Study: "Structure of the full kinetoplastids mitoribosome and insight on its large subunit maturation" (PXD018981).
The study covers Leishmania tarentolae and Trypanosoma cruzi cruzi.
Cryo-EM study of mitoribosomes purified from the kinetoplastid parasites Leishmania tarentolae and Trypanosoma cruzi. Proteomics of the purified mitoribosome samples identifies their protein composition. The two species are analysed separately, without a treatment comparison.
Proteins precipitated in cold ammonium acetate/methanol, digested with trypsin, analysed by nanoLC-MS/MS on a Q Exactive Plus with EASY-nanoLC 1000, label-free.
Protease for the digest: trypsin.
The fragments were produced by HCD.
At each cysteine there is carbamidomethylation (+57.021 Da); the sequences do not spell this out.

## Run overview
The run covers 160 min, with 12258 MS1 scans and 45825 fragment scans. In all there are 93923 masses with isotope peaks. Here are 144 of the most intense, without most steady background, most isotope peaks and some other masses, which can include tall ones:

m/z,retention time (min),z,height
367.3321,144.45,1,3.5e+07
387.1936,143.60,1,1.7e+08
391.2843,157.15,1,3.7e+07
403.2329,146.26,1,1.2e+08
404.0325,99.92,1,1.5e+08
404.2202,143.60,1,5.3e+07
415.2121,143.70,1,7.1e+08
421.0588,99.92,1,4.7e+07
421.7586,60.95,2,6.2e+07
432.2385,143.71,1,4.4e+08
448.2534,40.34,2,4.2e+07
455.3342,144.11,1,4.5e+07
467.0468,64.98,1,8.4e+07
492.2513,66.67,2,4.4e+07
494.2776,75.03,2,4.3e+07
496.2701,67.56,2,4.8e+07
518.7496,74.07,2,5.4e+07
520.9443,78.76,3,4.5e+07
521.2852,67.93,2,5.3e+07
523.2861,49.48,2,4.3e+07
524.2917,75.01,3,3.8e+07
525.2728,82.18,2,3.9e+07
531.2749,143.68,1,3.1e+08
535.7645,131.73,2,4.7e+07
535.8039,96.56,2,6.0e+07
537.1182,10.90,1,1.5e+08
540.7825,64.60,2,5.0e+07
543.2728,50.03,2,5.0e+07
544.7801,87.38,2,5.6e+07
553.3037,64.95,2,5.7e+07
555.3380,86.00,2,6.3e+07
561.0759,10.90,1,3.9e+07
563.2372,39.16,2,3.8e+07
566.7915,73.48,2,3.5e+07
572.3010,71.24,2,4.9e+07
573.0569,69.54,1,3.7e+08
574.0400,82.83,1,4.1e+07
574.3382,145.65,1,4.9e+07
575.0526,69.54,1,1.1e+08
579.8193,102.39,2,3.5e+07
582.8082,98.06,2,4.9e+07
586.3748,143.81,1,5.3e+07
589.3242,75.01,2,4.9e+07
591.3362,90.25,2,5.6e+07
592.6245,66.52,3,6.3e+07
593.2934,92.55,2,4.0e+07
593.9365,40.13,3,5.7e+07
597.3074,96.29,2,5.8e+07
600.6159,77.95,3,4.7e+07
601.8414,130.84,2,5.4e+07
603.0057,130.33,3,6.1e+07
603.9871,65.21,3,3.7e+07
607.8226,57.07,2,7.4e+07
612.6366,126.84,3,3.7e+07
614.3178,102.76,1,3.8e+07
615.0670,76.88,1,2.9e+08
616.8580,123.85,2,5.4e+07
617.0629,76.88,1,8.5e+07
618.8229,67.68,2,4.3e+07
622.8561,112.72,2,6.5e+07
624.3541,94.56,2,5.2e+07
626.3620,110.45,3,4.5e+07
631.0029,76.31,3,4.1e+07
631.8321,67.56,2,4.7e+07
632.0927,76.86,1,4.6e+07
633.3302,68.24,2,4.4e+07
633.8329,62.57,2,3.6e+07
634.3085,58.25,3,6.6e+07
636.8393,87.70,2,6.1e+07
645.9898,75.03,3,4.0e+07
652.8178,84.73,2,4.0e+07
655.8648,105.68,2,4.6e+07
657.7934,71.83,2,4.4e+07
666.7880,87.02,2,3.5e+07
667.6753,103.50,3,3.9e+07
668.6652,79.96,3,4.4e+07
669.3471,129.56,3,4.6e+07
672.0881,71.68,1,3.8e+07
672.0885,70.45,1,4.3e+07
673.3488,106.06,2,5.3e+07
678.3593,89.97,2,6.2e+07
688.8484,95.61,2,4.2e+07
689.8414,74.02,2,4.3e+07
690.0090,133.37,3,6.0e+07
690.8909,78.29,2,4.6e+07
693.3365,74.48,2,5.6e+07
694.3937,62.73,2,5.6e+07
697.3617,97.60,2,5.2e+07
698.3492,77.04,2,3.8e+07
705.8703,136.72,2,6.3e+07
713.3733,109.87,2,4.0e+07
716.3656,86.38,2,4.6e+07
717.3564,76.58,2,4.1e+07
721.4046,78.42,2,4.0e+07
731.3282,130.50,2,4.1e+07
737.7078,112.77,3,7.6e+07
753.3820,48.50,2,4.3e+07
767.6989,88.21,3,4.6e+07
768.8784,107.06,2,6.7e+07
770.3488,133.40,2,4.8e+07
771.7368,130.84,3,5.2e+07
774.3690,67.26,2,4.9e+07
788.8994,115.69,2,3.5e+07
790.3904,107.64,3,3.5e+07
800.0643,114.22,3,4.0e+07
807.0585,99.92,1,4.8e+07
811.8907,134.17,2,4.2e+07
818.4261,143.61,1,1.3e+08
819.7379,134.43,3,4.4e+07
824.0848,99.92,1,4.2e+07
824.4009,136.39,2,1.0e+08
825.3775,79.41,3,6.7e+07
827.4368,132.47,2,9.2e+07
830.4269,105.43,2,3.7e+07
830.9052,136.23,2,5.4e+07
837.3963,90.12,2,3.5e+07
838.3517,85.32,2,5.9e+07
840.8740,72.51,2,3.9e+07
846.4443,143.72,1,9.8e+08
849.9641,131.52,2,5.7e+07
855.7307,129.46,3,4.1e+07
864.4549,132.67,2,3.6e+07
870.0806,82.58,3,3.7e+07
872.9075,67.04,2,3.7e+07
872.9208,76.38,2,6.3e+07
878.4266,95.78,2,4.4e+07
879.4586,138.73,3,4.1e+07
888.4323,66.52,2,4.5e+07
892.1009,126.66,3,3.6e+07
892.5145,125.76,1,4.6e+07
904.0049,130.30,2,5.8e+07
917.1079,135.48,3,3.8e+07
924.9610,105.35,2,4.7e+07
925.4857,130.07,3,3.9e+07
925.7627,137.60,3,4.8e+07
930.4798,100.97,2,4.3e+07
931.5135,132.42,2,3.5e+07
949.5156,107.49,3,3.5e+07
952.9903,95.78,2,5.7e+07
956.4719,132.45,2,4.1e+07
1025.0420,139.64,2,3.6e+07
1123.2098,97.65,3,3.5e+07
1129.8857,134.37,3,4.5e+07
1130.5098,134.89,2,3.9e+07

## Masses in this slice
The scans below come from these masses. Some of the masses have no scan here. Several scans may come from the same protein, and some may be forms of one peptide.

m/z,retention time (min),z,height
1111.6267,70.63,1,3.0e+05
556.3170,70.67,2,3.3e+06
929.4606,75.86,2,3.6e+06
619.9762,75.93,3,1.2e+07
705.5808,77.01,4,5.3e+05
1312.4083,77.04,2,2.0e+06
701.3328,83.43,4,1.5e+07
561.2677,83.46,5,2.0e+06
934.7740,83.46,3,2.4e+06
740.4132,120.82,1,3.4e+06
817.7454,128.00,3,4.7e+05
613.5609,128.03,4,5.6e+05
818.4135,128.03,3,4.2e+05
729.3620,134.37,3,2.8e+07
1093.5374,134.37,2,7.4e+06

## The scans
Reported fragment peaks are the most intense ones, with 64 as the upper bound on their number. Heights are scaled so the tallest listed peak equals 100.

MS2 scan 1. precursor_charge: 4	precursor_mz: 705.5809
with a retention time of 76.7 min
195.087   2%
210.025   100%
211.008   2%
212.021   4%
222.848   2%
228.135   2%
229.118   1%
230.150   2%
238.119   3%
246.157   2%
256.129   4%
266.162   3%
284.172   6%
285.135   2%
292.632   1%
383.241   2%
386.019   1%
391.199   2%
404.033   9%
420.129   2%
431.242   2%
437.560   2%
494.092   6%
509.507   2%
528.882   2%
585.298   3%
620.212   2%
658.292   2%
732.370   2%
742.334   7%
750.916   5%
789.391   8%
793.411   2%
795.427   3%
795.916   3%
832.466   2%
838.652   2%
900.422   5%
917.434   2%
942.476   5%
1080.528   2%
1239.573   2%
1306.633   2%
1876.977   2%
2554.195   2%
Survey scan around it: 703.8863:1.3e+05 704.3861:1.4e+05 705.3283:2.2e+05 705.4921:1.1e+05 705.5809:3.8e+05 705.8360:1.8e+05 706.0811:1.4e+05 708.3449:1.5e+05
Assigned peaks: {"284.172": "y2+", "383.241": "y3+", "585.298": "y5+", "732.370": "y6+", "789.391": "y7+", "917.434": "y8+", "1080.528": "y9+", "195.087": "b2+", "620.212": "b5+", "658.292": "b12++", "742.334": "b14++", "266.162": "y2-H2O+", "900.422": "y8-NH3+"}
Call: HGM(ox)DYQGRVPASPAPGTYQGFSDVHK with an M+1 precursor
Estimated confidence: high
Alternative assignments: none

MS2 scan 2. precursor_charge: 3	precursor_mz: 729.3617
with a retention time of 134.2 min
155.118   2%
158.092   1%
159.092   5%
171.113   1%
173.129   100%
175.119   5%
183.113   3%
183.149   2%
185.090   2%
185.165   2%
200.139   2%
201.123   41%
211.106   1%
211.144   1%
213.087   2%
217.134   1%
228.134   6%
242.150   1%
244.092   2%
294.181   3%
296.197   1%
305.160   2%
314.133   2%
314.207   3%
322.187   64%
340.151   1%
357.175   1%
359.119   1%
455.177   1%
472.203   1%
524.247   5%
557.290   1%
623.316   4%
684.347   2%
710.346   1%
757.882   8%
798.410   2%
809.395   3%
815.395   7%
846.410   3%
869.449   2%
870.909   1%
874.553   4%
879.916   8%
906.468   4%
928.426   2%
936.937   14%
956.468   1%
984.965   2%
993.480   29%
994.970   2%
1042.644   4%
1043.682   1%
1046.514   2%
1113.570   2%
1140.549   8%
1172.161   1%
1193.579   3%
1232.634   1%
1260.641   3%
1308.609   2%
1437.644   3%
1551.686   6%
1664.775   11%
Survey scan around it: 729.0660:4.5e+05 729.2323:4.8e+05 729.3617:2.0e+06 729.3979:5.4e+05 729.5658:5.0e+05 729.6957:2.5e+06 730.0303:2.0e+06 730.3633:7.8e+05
Assigned peaks: {"175.119": "y1+", "322.187": "y2+", "524.247": "y4+", "623.316": "y5+", "809.395": "y6+", "956.468": "y7+", "1140.549": "y9+", "684.347": "y11++", "757.882": "y12++", "815.395": "y13++", "879.916": "y14++", "936.937": "y15++", "993.480": "y16++", "201.123": "b2+", "314.207": "b3+", "557.290": "b5+", "158.092": "y1-NH3+", "305.160": "y2-NH3+", "870.909": "y14-H2O++", "928.426": "y15-NH3++", "984.965": "y16-NH3++", "183.113": "b2-H2O+", "296.197": "b3-H2O+", "173.129": "a2+", "200.139": "int. LN-CO", "228.134": "int. LN", "244.092": "int. NE", "357.175": "int. LNE", "359.119": "int. NED", "472.203": "int. LNED", "159.092": "W immonium"}
Call: TVLNEDFARPSFWVSDFR
Estimated confidence: very high
Alternative assignments: none

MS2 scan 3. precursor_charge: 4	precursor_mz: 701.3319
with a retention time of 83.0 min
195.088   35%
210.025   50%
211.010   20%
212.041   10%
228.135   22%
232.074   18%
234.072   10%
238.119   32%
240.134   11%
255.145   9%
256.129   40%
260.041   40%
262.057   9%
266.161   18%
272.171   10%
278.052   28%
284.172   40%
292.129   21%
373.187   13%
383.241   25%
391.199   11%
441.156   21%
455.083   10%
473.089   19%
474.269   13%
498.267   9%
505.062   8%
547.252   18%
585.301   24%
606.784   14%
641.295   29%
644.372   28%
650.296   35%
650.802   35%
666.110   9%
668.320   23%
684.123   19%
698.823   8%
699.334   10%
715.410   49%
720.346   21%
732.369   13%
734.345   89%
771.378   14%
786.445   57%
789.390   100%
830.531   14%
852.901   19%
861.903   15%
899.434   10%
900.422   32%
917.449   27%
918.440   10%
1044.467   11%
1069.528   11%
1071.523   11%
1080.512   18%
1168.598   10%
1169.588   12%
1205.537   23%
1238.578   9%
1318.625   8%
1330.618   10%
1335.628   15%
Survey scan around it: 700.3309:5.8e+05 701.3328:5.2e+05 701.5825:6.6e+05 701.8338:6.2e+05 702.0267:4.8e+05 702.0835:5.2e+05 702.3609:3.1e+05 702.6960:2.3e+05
Assigned peaks: {"284.172": "y2+", "383.241": "y3+", "498.267": "y4+", "585.301": "y5+", "732.369": "y6+", "789.390": "y7+", "917.449": "y8+", "1080.512": "y9+", "1238.578": "y11+", "1335.628": "y12+", "668.320": "y12++", "195.088": "b2+", "441.156": "b4+", "1044.467": "b9+", "606.784": "b11++", "650.296": "b12++", "698.823": "b13++", "734.345": "b14++", "861.903": "b17++", "266.161": "y2-H2O+", "771.378": "y7-H2O+", "899.434": "y8-H2O+", "900.422": "y8-NH3+", "641.295": "b12-H2O++", "852.901": "b17-H2O++", "238.119": "int. PAS-H2O", "256.129": "int. PAS", "292.129": "int. YQ", "547.252": "int. PGTYQ", "650.802": "b12++ isotope"}
Call: HGMDYQGRVPASPAPGTYQGFSDVHK
Estimated confidence: very high
Alternative assignments: none
Probable second peptide in the scan: LSDTSRDGSATNIAAGLTTPR (3+, m/z 702.03): y2+ 272.171, y4+ 474.269, y6+ 644.372, y7+ 715.410, y8+ 786.445, b12+ 1205.537, b13+ 1318.625

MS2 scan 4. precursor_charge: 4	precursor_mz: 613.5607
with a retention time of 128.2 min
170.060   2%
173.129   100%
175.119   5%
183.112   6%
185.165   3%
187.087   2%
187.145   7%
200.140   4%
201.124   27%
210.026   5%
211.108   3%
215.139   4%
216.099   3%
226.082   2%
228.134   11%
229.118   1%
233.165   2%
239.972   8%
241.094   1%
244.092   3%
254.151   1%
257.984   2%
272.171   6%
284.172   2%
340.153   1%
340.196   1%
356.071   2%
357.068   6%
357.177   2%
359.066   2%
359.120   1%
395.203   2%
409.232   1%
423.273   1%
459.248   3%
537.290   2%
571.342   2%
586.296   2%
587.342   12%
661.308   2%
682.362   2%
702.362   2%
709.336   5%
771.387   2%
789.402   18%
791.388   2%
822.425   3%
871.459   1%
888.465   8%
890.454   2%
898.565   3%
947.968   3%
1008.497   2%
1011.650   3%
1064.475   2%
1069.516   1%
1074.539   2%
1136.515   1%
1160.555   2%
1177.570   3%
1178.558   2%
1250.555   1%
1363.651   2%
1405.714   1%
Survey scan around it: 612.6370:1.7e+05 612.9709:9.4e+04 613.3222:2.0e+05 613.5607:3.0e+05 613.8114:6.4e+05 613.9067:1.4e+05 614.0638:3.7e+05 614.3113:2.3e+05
Against scan 2, the neutral mass is about 265.15 Da heavier. The peaks in common include scan 2's b2+. Moved by the same mass: scan 2's y2+ to 587.342 (y4+ here), y4+ to 789.402 (y6+ here), y5+ to 888.465 (y7+ here), y6+ to 1074.539 (y8+ here), y9+ to 1405.714 (y11+ here).
Assigned peaks: {"284.172": "y2+", "587.342": "y4+", "702.362": "y5+", "789.402": "y6+", "395.203": "y6++", "888.465": "y7+", "1074.539": "y8+", "1405.714": "y11+", "890.454": "y14++", "947.968": "y15++", "1069.516": "y17++", "201.124": "b2+", "771.387": "y6-H2O+", "183.112": "b2-H2O+", "173.129": "a2+", "200.140": "int. LN-CO", "216.099": "int. NE-CO", "226.082": "int. NE-H2O", "228.134": "int. LN", "244.092": "int. NE", "357.177": "int. LNE", "359.120": "int. NED"}
Call: TVLNEDFARPSFWVSDFRHK
Estimated confidence: very high
Alternative assignments: none

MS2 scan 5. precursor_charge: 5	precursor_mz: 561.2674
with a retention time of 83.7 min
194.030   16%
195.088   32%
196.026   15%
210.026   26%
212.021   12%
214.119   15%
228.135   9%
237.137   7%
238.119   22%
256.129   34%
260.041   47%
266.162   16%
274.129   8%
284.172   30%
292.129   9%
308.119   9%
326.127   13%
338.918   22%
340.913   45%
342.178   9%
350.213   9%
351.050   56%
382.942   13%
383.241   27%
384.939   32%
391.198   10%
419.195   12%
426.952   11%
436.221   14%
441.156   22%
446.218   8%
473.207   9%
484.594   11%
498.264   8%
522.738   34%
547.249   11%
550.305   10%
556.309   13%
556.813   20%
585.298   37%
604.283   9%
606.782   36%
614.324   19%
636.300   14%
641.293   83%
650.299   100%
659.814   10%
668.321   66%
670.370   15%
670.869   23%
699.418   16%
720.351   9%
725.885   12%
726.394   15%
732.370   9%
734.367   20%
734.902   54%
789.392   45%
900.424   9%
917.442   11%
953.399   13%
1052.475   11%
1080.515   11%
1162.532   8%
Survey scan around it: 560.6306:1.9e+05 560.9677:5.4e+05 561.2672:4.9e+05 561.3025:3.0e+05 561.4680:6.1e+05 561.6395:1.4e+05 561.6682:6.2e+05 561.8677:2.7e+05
Same neutral mass as scan 3, in a different charge state. Recurring here: scan 3's y3+, y4+, y5+, y6+, y7+, y8+, y9+ and y12++.
Assigned peaks: {"284.172": "y2+", "383.241": "y3+", "498.264": "y4+", "585.298": "y5+", "732.370": "y6+", "789.392": "y7+", "917.442": "y8+", "1080.515": "y9+", "668.321": "y12++", "195.088": "b2+", "326.127": "b3+", "441.156": "b4+", "473.207": "b8++", "522.738": "b9++", "606.782": "b11++", "650.299": "b12++", "266.162": "y2-H2O+", "900.424": "y8-NH3+", "659.814": "y12-NH3++", "308.119": "b3-H2O+", "641.293": "b12-H2O++", "237.137": "int. VH", "238.119": "int. PAS-H2O", "256.129": "int. PAS", "292.129": "int. YQ", "419.195": "int. PGTY", "547.249": "int. PGTYQ"}
Call: HGMDYQGRVPASPAPGTYQGFSDVHK
Estimated confidence: very high
Alternative assignments: none

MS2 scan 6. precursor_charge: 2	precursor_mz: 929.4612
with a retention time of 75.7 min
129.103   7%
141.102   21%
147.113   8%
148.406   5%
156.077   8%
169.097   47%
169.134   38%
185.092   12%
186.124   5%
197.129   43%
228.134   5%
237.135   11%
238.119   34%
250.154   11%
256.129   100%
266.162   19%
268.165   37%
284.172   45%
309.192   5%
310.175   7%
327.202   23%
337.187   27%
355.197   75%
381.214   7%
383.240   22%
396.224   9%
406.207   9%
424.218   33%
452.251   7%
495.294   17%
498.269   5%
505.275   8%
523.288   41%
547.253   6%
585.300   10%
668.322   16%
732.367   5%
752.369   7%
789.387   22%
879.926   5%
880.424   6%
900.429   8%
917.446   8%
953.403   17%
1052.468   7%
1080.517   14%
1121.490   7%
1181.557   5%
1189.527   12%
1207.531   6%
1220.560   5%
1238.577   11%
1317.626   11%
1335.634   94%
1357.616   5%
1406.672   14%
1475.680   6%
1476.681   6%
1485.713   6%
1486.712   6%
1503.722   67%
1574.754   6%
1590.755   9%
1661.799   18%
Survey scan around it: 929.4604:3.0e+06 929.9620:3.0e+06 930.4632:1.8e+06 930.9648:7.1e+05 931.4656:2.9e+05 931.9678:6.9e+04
Compared with scan 3, the neutral mass is about 944.39 Da lighter. Recurring here: that scan's y5+, y6+, y7+, y8+, y9+, y11+, y12+ and y12++.
Assigned peaks: {"147.113": "y1+", "284.172": "y2+", "383.240": "y3+", "498.269": "y4+", "585.300": "y5+", "732.367": "y6+", "789.387": "y7+", "917.446": "y8+", "1080.517": "y9+", "1181.557": "y10+", "1238.577": "y11+", "1335.634": "y12+", "668.322": "y12++", "1406.672": "y13+", "1503.722": "y14+", "752.369": "y14++", "1590.755": "y15+", "1661.799": "y16+", "879.926": "y17++", "197.129": "b2+", "268.165": "b3+", "355.197": "b4+", "452.251": "b5+", "523.288": "b6+", "1475.680": "b15+", "1574.754": "b16+", "129.103": "y1-H2O+", "266.162": "y2-H2O+", "900.429": "y8-NH3+", "1220.560": "y11-H2O+", "1317.626": "y12-H2O+", "1485.713": "y14-H2O+", "250.154": "b3-H2O+", "337.187": "b4-H2O+", "505.275": "b6-H2O+", "169.134": "a2+", "327.202": "a4+", "495.294": "a6+", "141.102": "int. PA-CO", "169.097": "int. PA", "185.092": "int. SP", "237.135": "int. VH", "238.119": "int. PAS-H2O", "256.129": "int. PAS", "424.218": "int. PASPA", "547.253": "int. PGTYQ", "880.424": "y17++ isotope", "1476.681": "b15+ isotope", "1486.712": "y14-H2O+ isotope"}
Call: VPASPAPGTYQGFSDVHK
Estimated confidence: very high
Alternative assignments: none

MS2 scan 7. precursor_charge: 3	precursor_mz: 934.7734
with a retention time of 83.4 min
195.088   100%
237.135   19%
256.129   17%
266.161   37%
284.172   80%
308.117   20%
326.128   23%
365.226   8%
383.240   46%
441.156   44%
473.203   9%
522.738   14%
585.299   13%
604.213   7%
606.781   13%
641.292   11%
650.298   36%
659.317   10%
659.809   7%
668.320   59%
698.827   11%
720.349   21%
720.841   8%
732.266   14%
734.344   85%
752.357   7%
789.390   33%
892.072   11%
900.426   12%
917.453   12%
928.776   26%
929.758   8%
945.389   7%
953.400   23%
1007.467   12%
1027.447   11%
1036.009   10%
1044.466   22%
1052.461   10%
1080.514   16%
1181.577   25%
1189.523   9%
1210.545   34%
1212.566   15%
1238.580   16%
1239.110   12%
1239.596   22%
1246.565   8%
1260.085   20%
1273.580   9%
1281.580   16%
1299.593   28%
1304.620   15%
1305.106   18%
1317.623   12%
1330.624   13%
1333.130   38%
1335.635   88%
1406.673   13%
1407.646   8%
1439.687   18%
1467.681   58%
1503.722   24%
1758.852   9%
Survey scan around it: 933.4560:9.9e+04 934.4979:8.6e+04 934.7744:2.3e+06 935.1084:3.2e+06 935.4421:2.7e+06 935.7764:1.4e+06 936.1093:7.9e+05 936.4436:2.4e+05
Same neutral mass as scan 3, in a different charge state and at about the same time. Recurring here: that scan's y3+, y5+, y7+, y8+, y9+, y11+, y12+ and y12++.
Assigned peaks: {"284.172": "y2+", "383.240": "y3+", "585.299": "y5+", "789.390": "y7+", "917.453": "y8+", "1080.514": "y9+", "1238.580": "y11+", "1335.635": "y12+", "668.320": "y12++", "1406.673": "y13+", "1503.722": "y14+", "752.357": "y14++", "1758.852": "y17+", "1239.110": "y23++", "1304.620": "y24++", "1333.130": "y25++", "195.088": "b2+", "326.128": "b3+", "441.156": "b4+", "604.213": "b5+", "945.389": "b8+", "473.203": "b8++", "1044.466": "b9+", "522.738": "b9++", "1212.566": "b11+", "606.781": "b11++", "1299.593": "b12+", "650.298": "b12++", "698.827": "b13++", "1467.681": "b14+", "734.344": "b14++", "1007.467": "b19++", "1210.545": "b23++", "1260.085": "b24++", "266.161": "y2-H2O+", "900.426": "y8-NH3+", "1317.623": "y12-H2O+", "659.317": "y12-H2O++", "659.809": "y12-NH3++", "308.117": "b3-H2O+", "1027.447": "b9-NH3+", "1281.580": "b12-H2O+", "641.292": "b12-H2O++", "1439.687": "a14+", "928.776": "precursor-H2O+++", "237.135": "int. VH", "256.129": "int. PAS"}
Call: HGMDYQGRVPASPAPGTYQGFSDVHK
Estimated confidence: very high
Alternative assignments: none

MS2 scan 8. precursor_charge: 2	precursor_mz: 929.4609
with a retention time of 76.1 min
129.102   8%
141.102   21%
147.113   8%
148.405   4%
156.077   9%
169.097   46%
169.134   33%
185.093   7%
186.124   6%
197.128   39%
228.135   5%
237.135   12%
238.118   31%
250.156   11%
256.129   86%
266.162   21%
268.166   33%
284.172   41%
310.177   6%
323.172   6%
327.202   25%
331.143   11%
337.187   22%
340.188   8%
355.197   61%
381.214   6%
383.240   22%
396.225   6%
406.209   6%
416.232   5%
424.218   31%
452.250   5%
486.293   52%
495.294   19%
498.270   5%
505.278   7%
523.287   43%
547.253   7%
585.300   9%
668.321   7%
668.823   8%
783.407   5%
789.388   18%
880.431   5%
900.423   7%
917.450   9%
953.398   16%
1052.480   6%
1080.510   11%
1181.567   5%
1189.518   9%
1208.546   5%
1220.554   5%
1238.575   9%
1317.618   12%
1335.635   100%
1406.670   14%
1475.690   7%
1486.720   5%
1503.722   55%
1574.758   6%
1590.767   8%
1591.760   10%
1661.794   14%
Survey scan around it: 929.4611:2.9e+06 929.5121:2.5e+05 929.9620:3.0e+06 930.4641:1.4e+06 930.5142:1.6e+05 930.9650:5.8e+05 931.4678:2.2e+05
The same precursor as scan 6 and at about the same time. Shared peaks include that scan's y10+, y11+, y12+, y12++, y13+, y14+, y15+ and y16+.
Assigned peaks: {"147.113": "y1+", "284.172": "y2+", "383.240": "y3+", "498.270": "y4+", "585.300": "y5+", "789.388": "y7+", "917.450": "y8+", "1080.510": "y9+", "1181.567": "y10+", "1238.575": "y11+", "1335.635": "y12+", "668.321": "y12++", "1406.670": "y13+", "1503.722": "y14+", "1590.767": "y15+", "1661.794": "y16+", "197.128": "b2+", "268.166": "b3+", "355.197": "b4+", "452.250": "b5+", "523.287": "b6+", "1475.690": "b15+", "1574.758": "b16+", "129.102": "y1-H2O+", "266.162": "y2-H2O+", "900.423": "y8-NH3+", "1317.618": "y12-H2O+", "250.156": "b3-H2O+", "337.187": "b4-H2O+", "505.278": "b6-H2O+", "169.134": "a2+", "327.202": "a4+", "495.294": "a6+", "141.102": "int. PA-CO", "169.097": "int. PA", "185.093": "int. SP", "237.135": "int. VH", "238.118": "int. PAS-H2O", "256.129": "int. PAS", "323.172": "int. PAPG", "424.218": "int. PASPA", "547.253": "int. PGTYQ", "668.823": "y12++ isotope", "1591.760": "y15+ isotope"}
Call: VPASPAPGTYQGFSDVHK
Estimated confidence: very high
Alternative assignments: none

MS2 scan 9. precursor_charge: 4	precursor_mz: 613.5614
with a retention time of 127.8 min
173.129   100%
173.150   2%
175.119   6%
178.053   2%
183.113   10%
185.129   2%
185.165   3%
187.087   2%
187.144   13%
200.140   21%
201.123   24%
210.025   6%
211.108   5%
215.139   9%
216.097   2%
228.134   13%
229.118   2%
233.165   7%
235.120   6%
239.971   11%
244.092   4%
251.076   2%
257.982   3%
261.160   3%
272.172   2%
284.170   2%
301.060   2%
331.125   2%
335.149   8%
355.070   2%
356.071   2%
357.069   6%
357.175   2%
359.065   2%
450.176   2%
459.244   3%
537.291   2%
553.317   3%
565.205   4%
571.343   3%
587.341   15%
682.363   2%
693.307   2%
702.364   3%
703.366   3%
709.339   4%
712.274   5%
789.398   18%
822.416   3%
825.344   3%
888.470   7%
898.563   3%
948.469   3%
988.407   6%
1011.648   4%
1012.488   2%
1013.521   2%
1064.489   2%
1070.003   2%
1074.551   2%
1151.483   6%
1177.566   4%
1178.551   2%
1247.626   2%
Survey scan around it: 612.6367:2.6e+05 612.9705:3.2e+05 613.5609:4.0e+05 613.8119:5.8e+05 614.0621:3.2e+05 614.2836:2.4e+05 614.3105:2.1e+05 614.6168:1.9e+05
The same precursor as scan 4 and at about the same time. Shared peaks include that scan's b2+, y2+, y4+, y5+, y6+, y7+ and y8+.
Assigned peaks: {"284.170": "y2+", "587.341": "y4+", "702.364": "y5+", "789.398": "y6+", "888.470": "y7+", "1074.551": "y8+", "703.366": "y11++", "1012.488": "y16++", "201.123": "b2+", "183.113": "b2-H2O+", "173.129": "a2+", "216.097": "int. NE-CO", "244.092": "int. NE", "357.175": "int. LNE"}
Call: TVLNEDFARPSFWVSDFRHK
Estimated confidence: high
Alternative assignments: none
Probable second peptide in the scan: NLDIPHYYLFDDCR (3+, m/z 614.28): y1+ 175.119, b2+ 228.134, y2+ 335.149, y3+ 450.176, y4+ 565.205, y5+ 712.274, y8+ 1151.483

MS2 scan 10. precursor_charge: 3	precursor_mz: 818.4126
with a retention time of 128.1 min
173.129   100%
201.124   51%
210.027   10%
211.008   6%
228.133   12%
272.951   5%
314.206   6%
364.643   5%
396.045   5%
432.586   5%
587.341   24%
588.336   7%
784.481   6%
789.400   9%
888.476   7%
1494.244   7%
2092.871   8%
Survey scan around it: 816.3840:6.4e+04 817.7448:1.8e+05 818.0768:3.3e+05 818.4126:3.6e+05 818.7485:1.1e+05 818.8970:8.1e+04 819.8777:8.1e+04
Assigned peaks: {"587.341": "y4+", "789.400": "y6+", "888.476": "y7+", "201.124": "b2+", "314.206": "b3+", "173.129": "a2+", "228.133": "int. LN"}
Call: TVLNEDFARPSFWVSDFRHK with an M+2 precursor
Estimated confidence: high
Alternative assignments: none

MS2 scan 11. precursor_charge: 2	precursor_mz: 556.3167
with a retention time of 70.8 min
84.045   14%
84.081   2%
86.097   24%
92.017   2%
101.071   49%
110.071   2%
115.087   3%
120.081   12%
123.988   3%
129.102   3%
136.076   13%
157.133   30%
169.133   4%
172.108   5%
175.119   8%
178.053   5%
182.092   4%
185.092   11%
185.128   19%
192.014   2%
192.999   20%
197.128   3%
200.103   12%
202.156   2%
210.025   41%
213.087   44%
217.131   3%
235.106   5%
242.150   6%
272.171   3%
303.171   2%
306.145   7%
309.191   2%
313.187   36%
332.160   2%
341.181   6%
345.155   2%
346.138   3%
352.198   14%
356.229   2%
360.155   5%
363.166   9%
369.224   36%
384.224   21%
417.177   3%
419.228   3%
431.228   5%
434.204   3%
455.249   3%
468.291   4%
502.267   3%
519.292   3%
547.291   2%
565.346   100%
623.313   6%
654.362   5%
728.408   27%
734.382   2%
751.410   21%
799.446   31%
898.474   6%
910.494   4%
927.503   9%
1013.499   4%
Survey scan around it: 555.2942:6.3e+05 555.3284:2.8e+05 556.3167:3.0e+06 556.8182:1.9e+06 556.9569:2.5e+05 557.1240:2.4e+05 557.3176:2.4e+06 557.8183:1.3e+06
Assigned peaks: {"175.119": "y1+", "272.171": "y2+", "369.224": "y3+", "468.291": "y4+", "565.346": "y5+", "728.408": "y6+", "799.446": "y7+", "927.503": "y8+", "185.128": "b2+", "313.187": "b3+", "384.224": "b4+", "547.291": "b5+", "352.198": "y3-NH3+", "157.133": "a2+", "356.229": "a4+", "519.292": "a5+", "169.133": "int. PV-CO", "172.108": "int. QA-CO", "197.128": "int. PV", "200.103": "int. QA", "235.106": "int. AY", "242.150": "int. LQ", "332.160": "int. AYP", "363.166": "int. QAY", "431.228": "int. AYPV", "84.045": "Q-NH3 immonium", "86.097": "L/I immonium", "101.071": "Q immonium", "136.076": "Y immonium"}
Call: ALQAYPVPPR
Estimated confidence: very high
Alternative assignments: none

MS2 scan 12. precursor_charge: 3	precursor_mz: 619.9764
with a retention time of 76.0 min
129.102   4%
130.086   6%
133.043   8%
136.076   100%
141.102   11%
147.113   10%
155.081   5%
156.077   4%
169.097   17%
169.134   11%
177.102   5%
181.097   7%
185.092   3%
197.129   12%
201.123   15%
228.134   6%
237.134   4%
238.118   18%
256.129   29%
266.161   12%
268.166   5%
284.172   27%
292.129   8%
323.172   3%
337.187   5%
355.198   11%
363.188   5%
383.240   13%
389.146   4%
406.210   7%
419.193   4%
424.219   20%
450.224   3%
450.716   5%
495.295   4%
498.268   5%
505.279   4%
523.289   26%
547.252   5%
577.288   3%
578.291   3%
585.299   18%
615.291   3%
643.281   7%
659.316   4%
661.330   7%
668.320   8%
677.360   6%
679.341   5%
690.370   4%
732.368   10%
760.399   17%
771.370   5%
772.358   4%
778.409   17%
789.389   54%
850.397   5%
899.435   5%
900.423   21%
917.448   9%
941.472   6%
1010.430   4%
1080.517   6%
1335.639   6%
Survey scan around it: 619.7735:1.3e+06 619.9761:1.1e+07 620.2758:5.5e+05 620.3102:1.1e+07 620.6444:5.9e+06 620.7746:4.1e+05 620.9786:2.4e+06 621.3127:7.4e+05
Same neutral mass as scan 8, at another charge and at about the same time. The peaks in common include that scan's y3+, y4+, y5+, y7+, y8+, y9+, y12+ and y12++.
Assigned peaks: {"147.113": "y1+", "284.172": "y2+", "383.240": "y3+", "498.268": "y4+", "585.299": "y5+", "732.368": "y6+", "789.389": "y7+", "917.448": "y8+", "1080.517": "y9+", "1335.639": "y12+", "668.320": "y12++", "197.129": "b2+", "268.166": "b3+", "355.198": "b4+", "523.289": "b6+", "677.360": "b8+", "778.409": "b9+", "941.472": "b10+", "129.102": "y1-H2O+", "130.086": "y1-NH3+", "266.161": "y2-H2O+", "772.358": "y7-NH3+", "899.435": "y8-H2O+", "900.423": "y8-NH3+", "450.224": "y8-H2O++", "450.716": "y8-NH3++", "659.316": "y12-H2O++", "337.187": "b4-H2O+", "505.279": "b6-H2O+", "760.399": "b9-H2O+", "169.134": "a2+", "495.295": "a6+", "141.102": "int. PA-CO", "155.081": "int. PG", "169.097": "int. PA", "185.092": "int. SP", "237.134": "int. VH", "238.118": "int. PAS-H2O", "256.129": "int. PAS", "292.129": "int. YQ", "323.172": "int. PAPG", "419.193": "int. PGTY", "424.219": "int. PASPA", "547.252": "int. PGTYQ", "136.076": "Y immonium"}
Call: VPASPAPGTYQGFSDVHK
Estimated confidence: high
Alternative assignments: none

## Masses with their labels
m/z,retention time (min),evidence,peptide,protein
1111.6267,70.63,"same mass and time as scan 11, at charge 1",ALQAYPVPPR,Uncharacterized protein (A0A640KKH6)
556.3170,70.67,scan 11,ALQAYPVPPR,Uncharacterized protein (A0A640KKH6)
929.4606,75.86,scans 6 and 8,VPASPAPGTYQGFSDVHK,Uncharacterized protein (A0A640KKH6)
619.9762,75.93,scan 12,VPASPAPGTYQGFSDVHK,Uncharacterized protein (A0A640KKH6)
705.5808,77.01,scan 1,HGM(ox)DYQGRVPASPAPGTYQGFSDVHK with an M+1 precursor,Uncharacterized protein (A0A640KKH6)
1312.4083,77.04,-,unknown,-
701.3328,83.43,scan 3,HGMDYQGRVPASPAPGTYQGFSDVHK,Uncharacterized protein (A0A640KKH6)
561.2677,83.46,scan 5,HGMDYQGRVPASPAPGTYQGFSDVHK,Uncharacterized protein (A0A640KKH6)
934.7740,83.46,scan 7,HGMDYQGRVPASPAPGTYQGFSDVHK,Uncharacterized protein (A0A640KKH6)
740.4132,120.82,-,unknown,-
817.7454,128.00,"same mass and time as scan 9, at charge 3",TVLNEDFARPSFWVSDFRHK,Uncharacterized protein (A0A640KKH6)
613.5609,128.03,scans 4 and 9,TVLNEDFARPSFWVSDFRHK,Uncharacterized protein (A0A640KKH6)
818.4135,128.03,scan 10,TVLNEDFARPSFWVSDFRHK with an M+2 precursor,Uncharacterized protein (A0A640KKH6)
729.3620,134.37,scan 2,TVLNEDFARPSFWVSDFR,Uncharacterized protein (A0A640KKH6)
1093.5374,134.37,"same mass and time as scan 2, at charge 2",TVLNEDFARPSFWVSDFR,Uncharacterized protein (A0A640KKH6)

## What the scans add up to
- Scans 1, 2, 3, 4, 5, 6, 7, 8, 9, 10, 11 and 12: 5 peptides of Uncharacterized protein (LtaPh_2807600, A0A640KKH6). These scans cover residues 12-21, 44-63 and 68-93 of its 185 residues.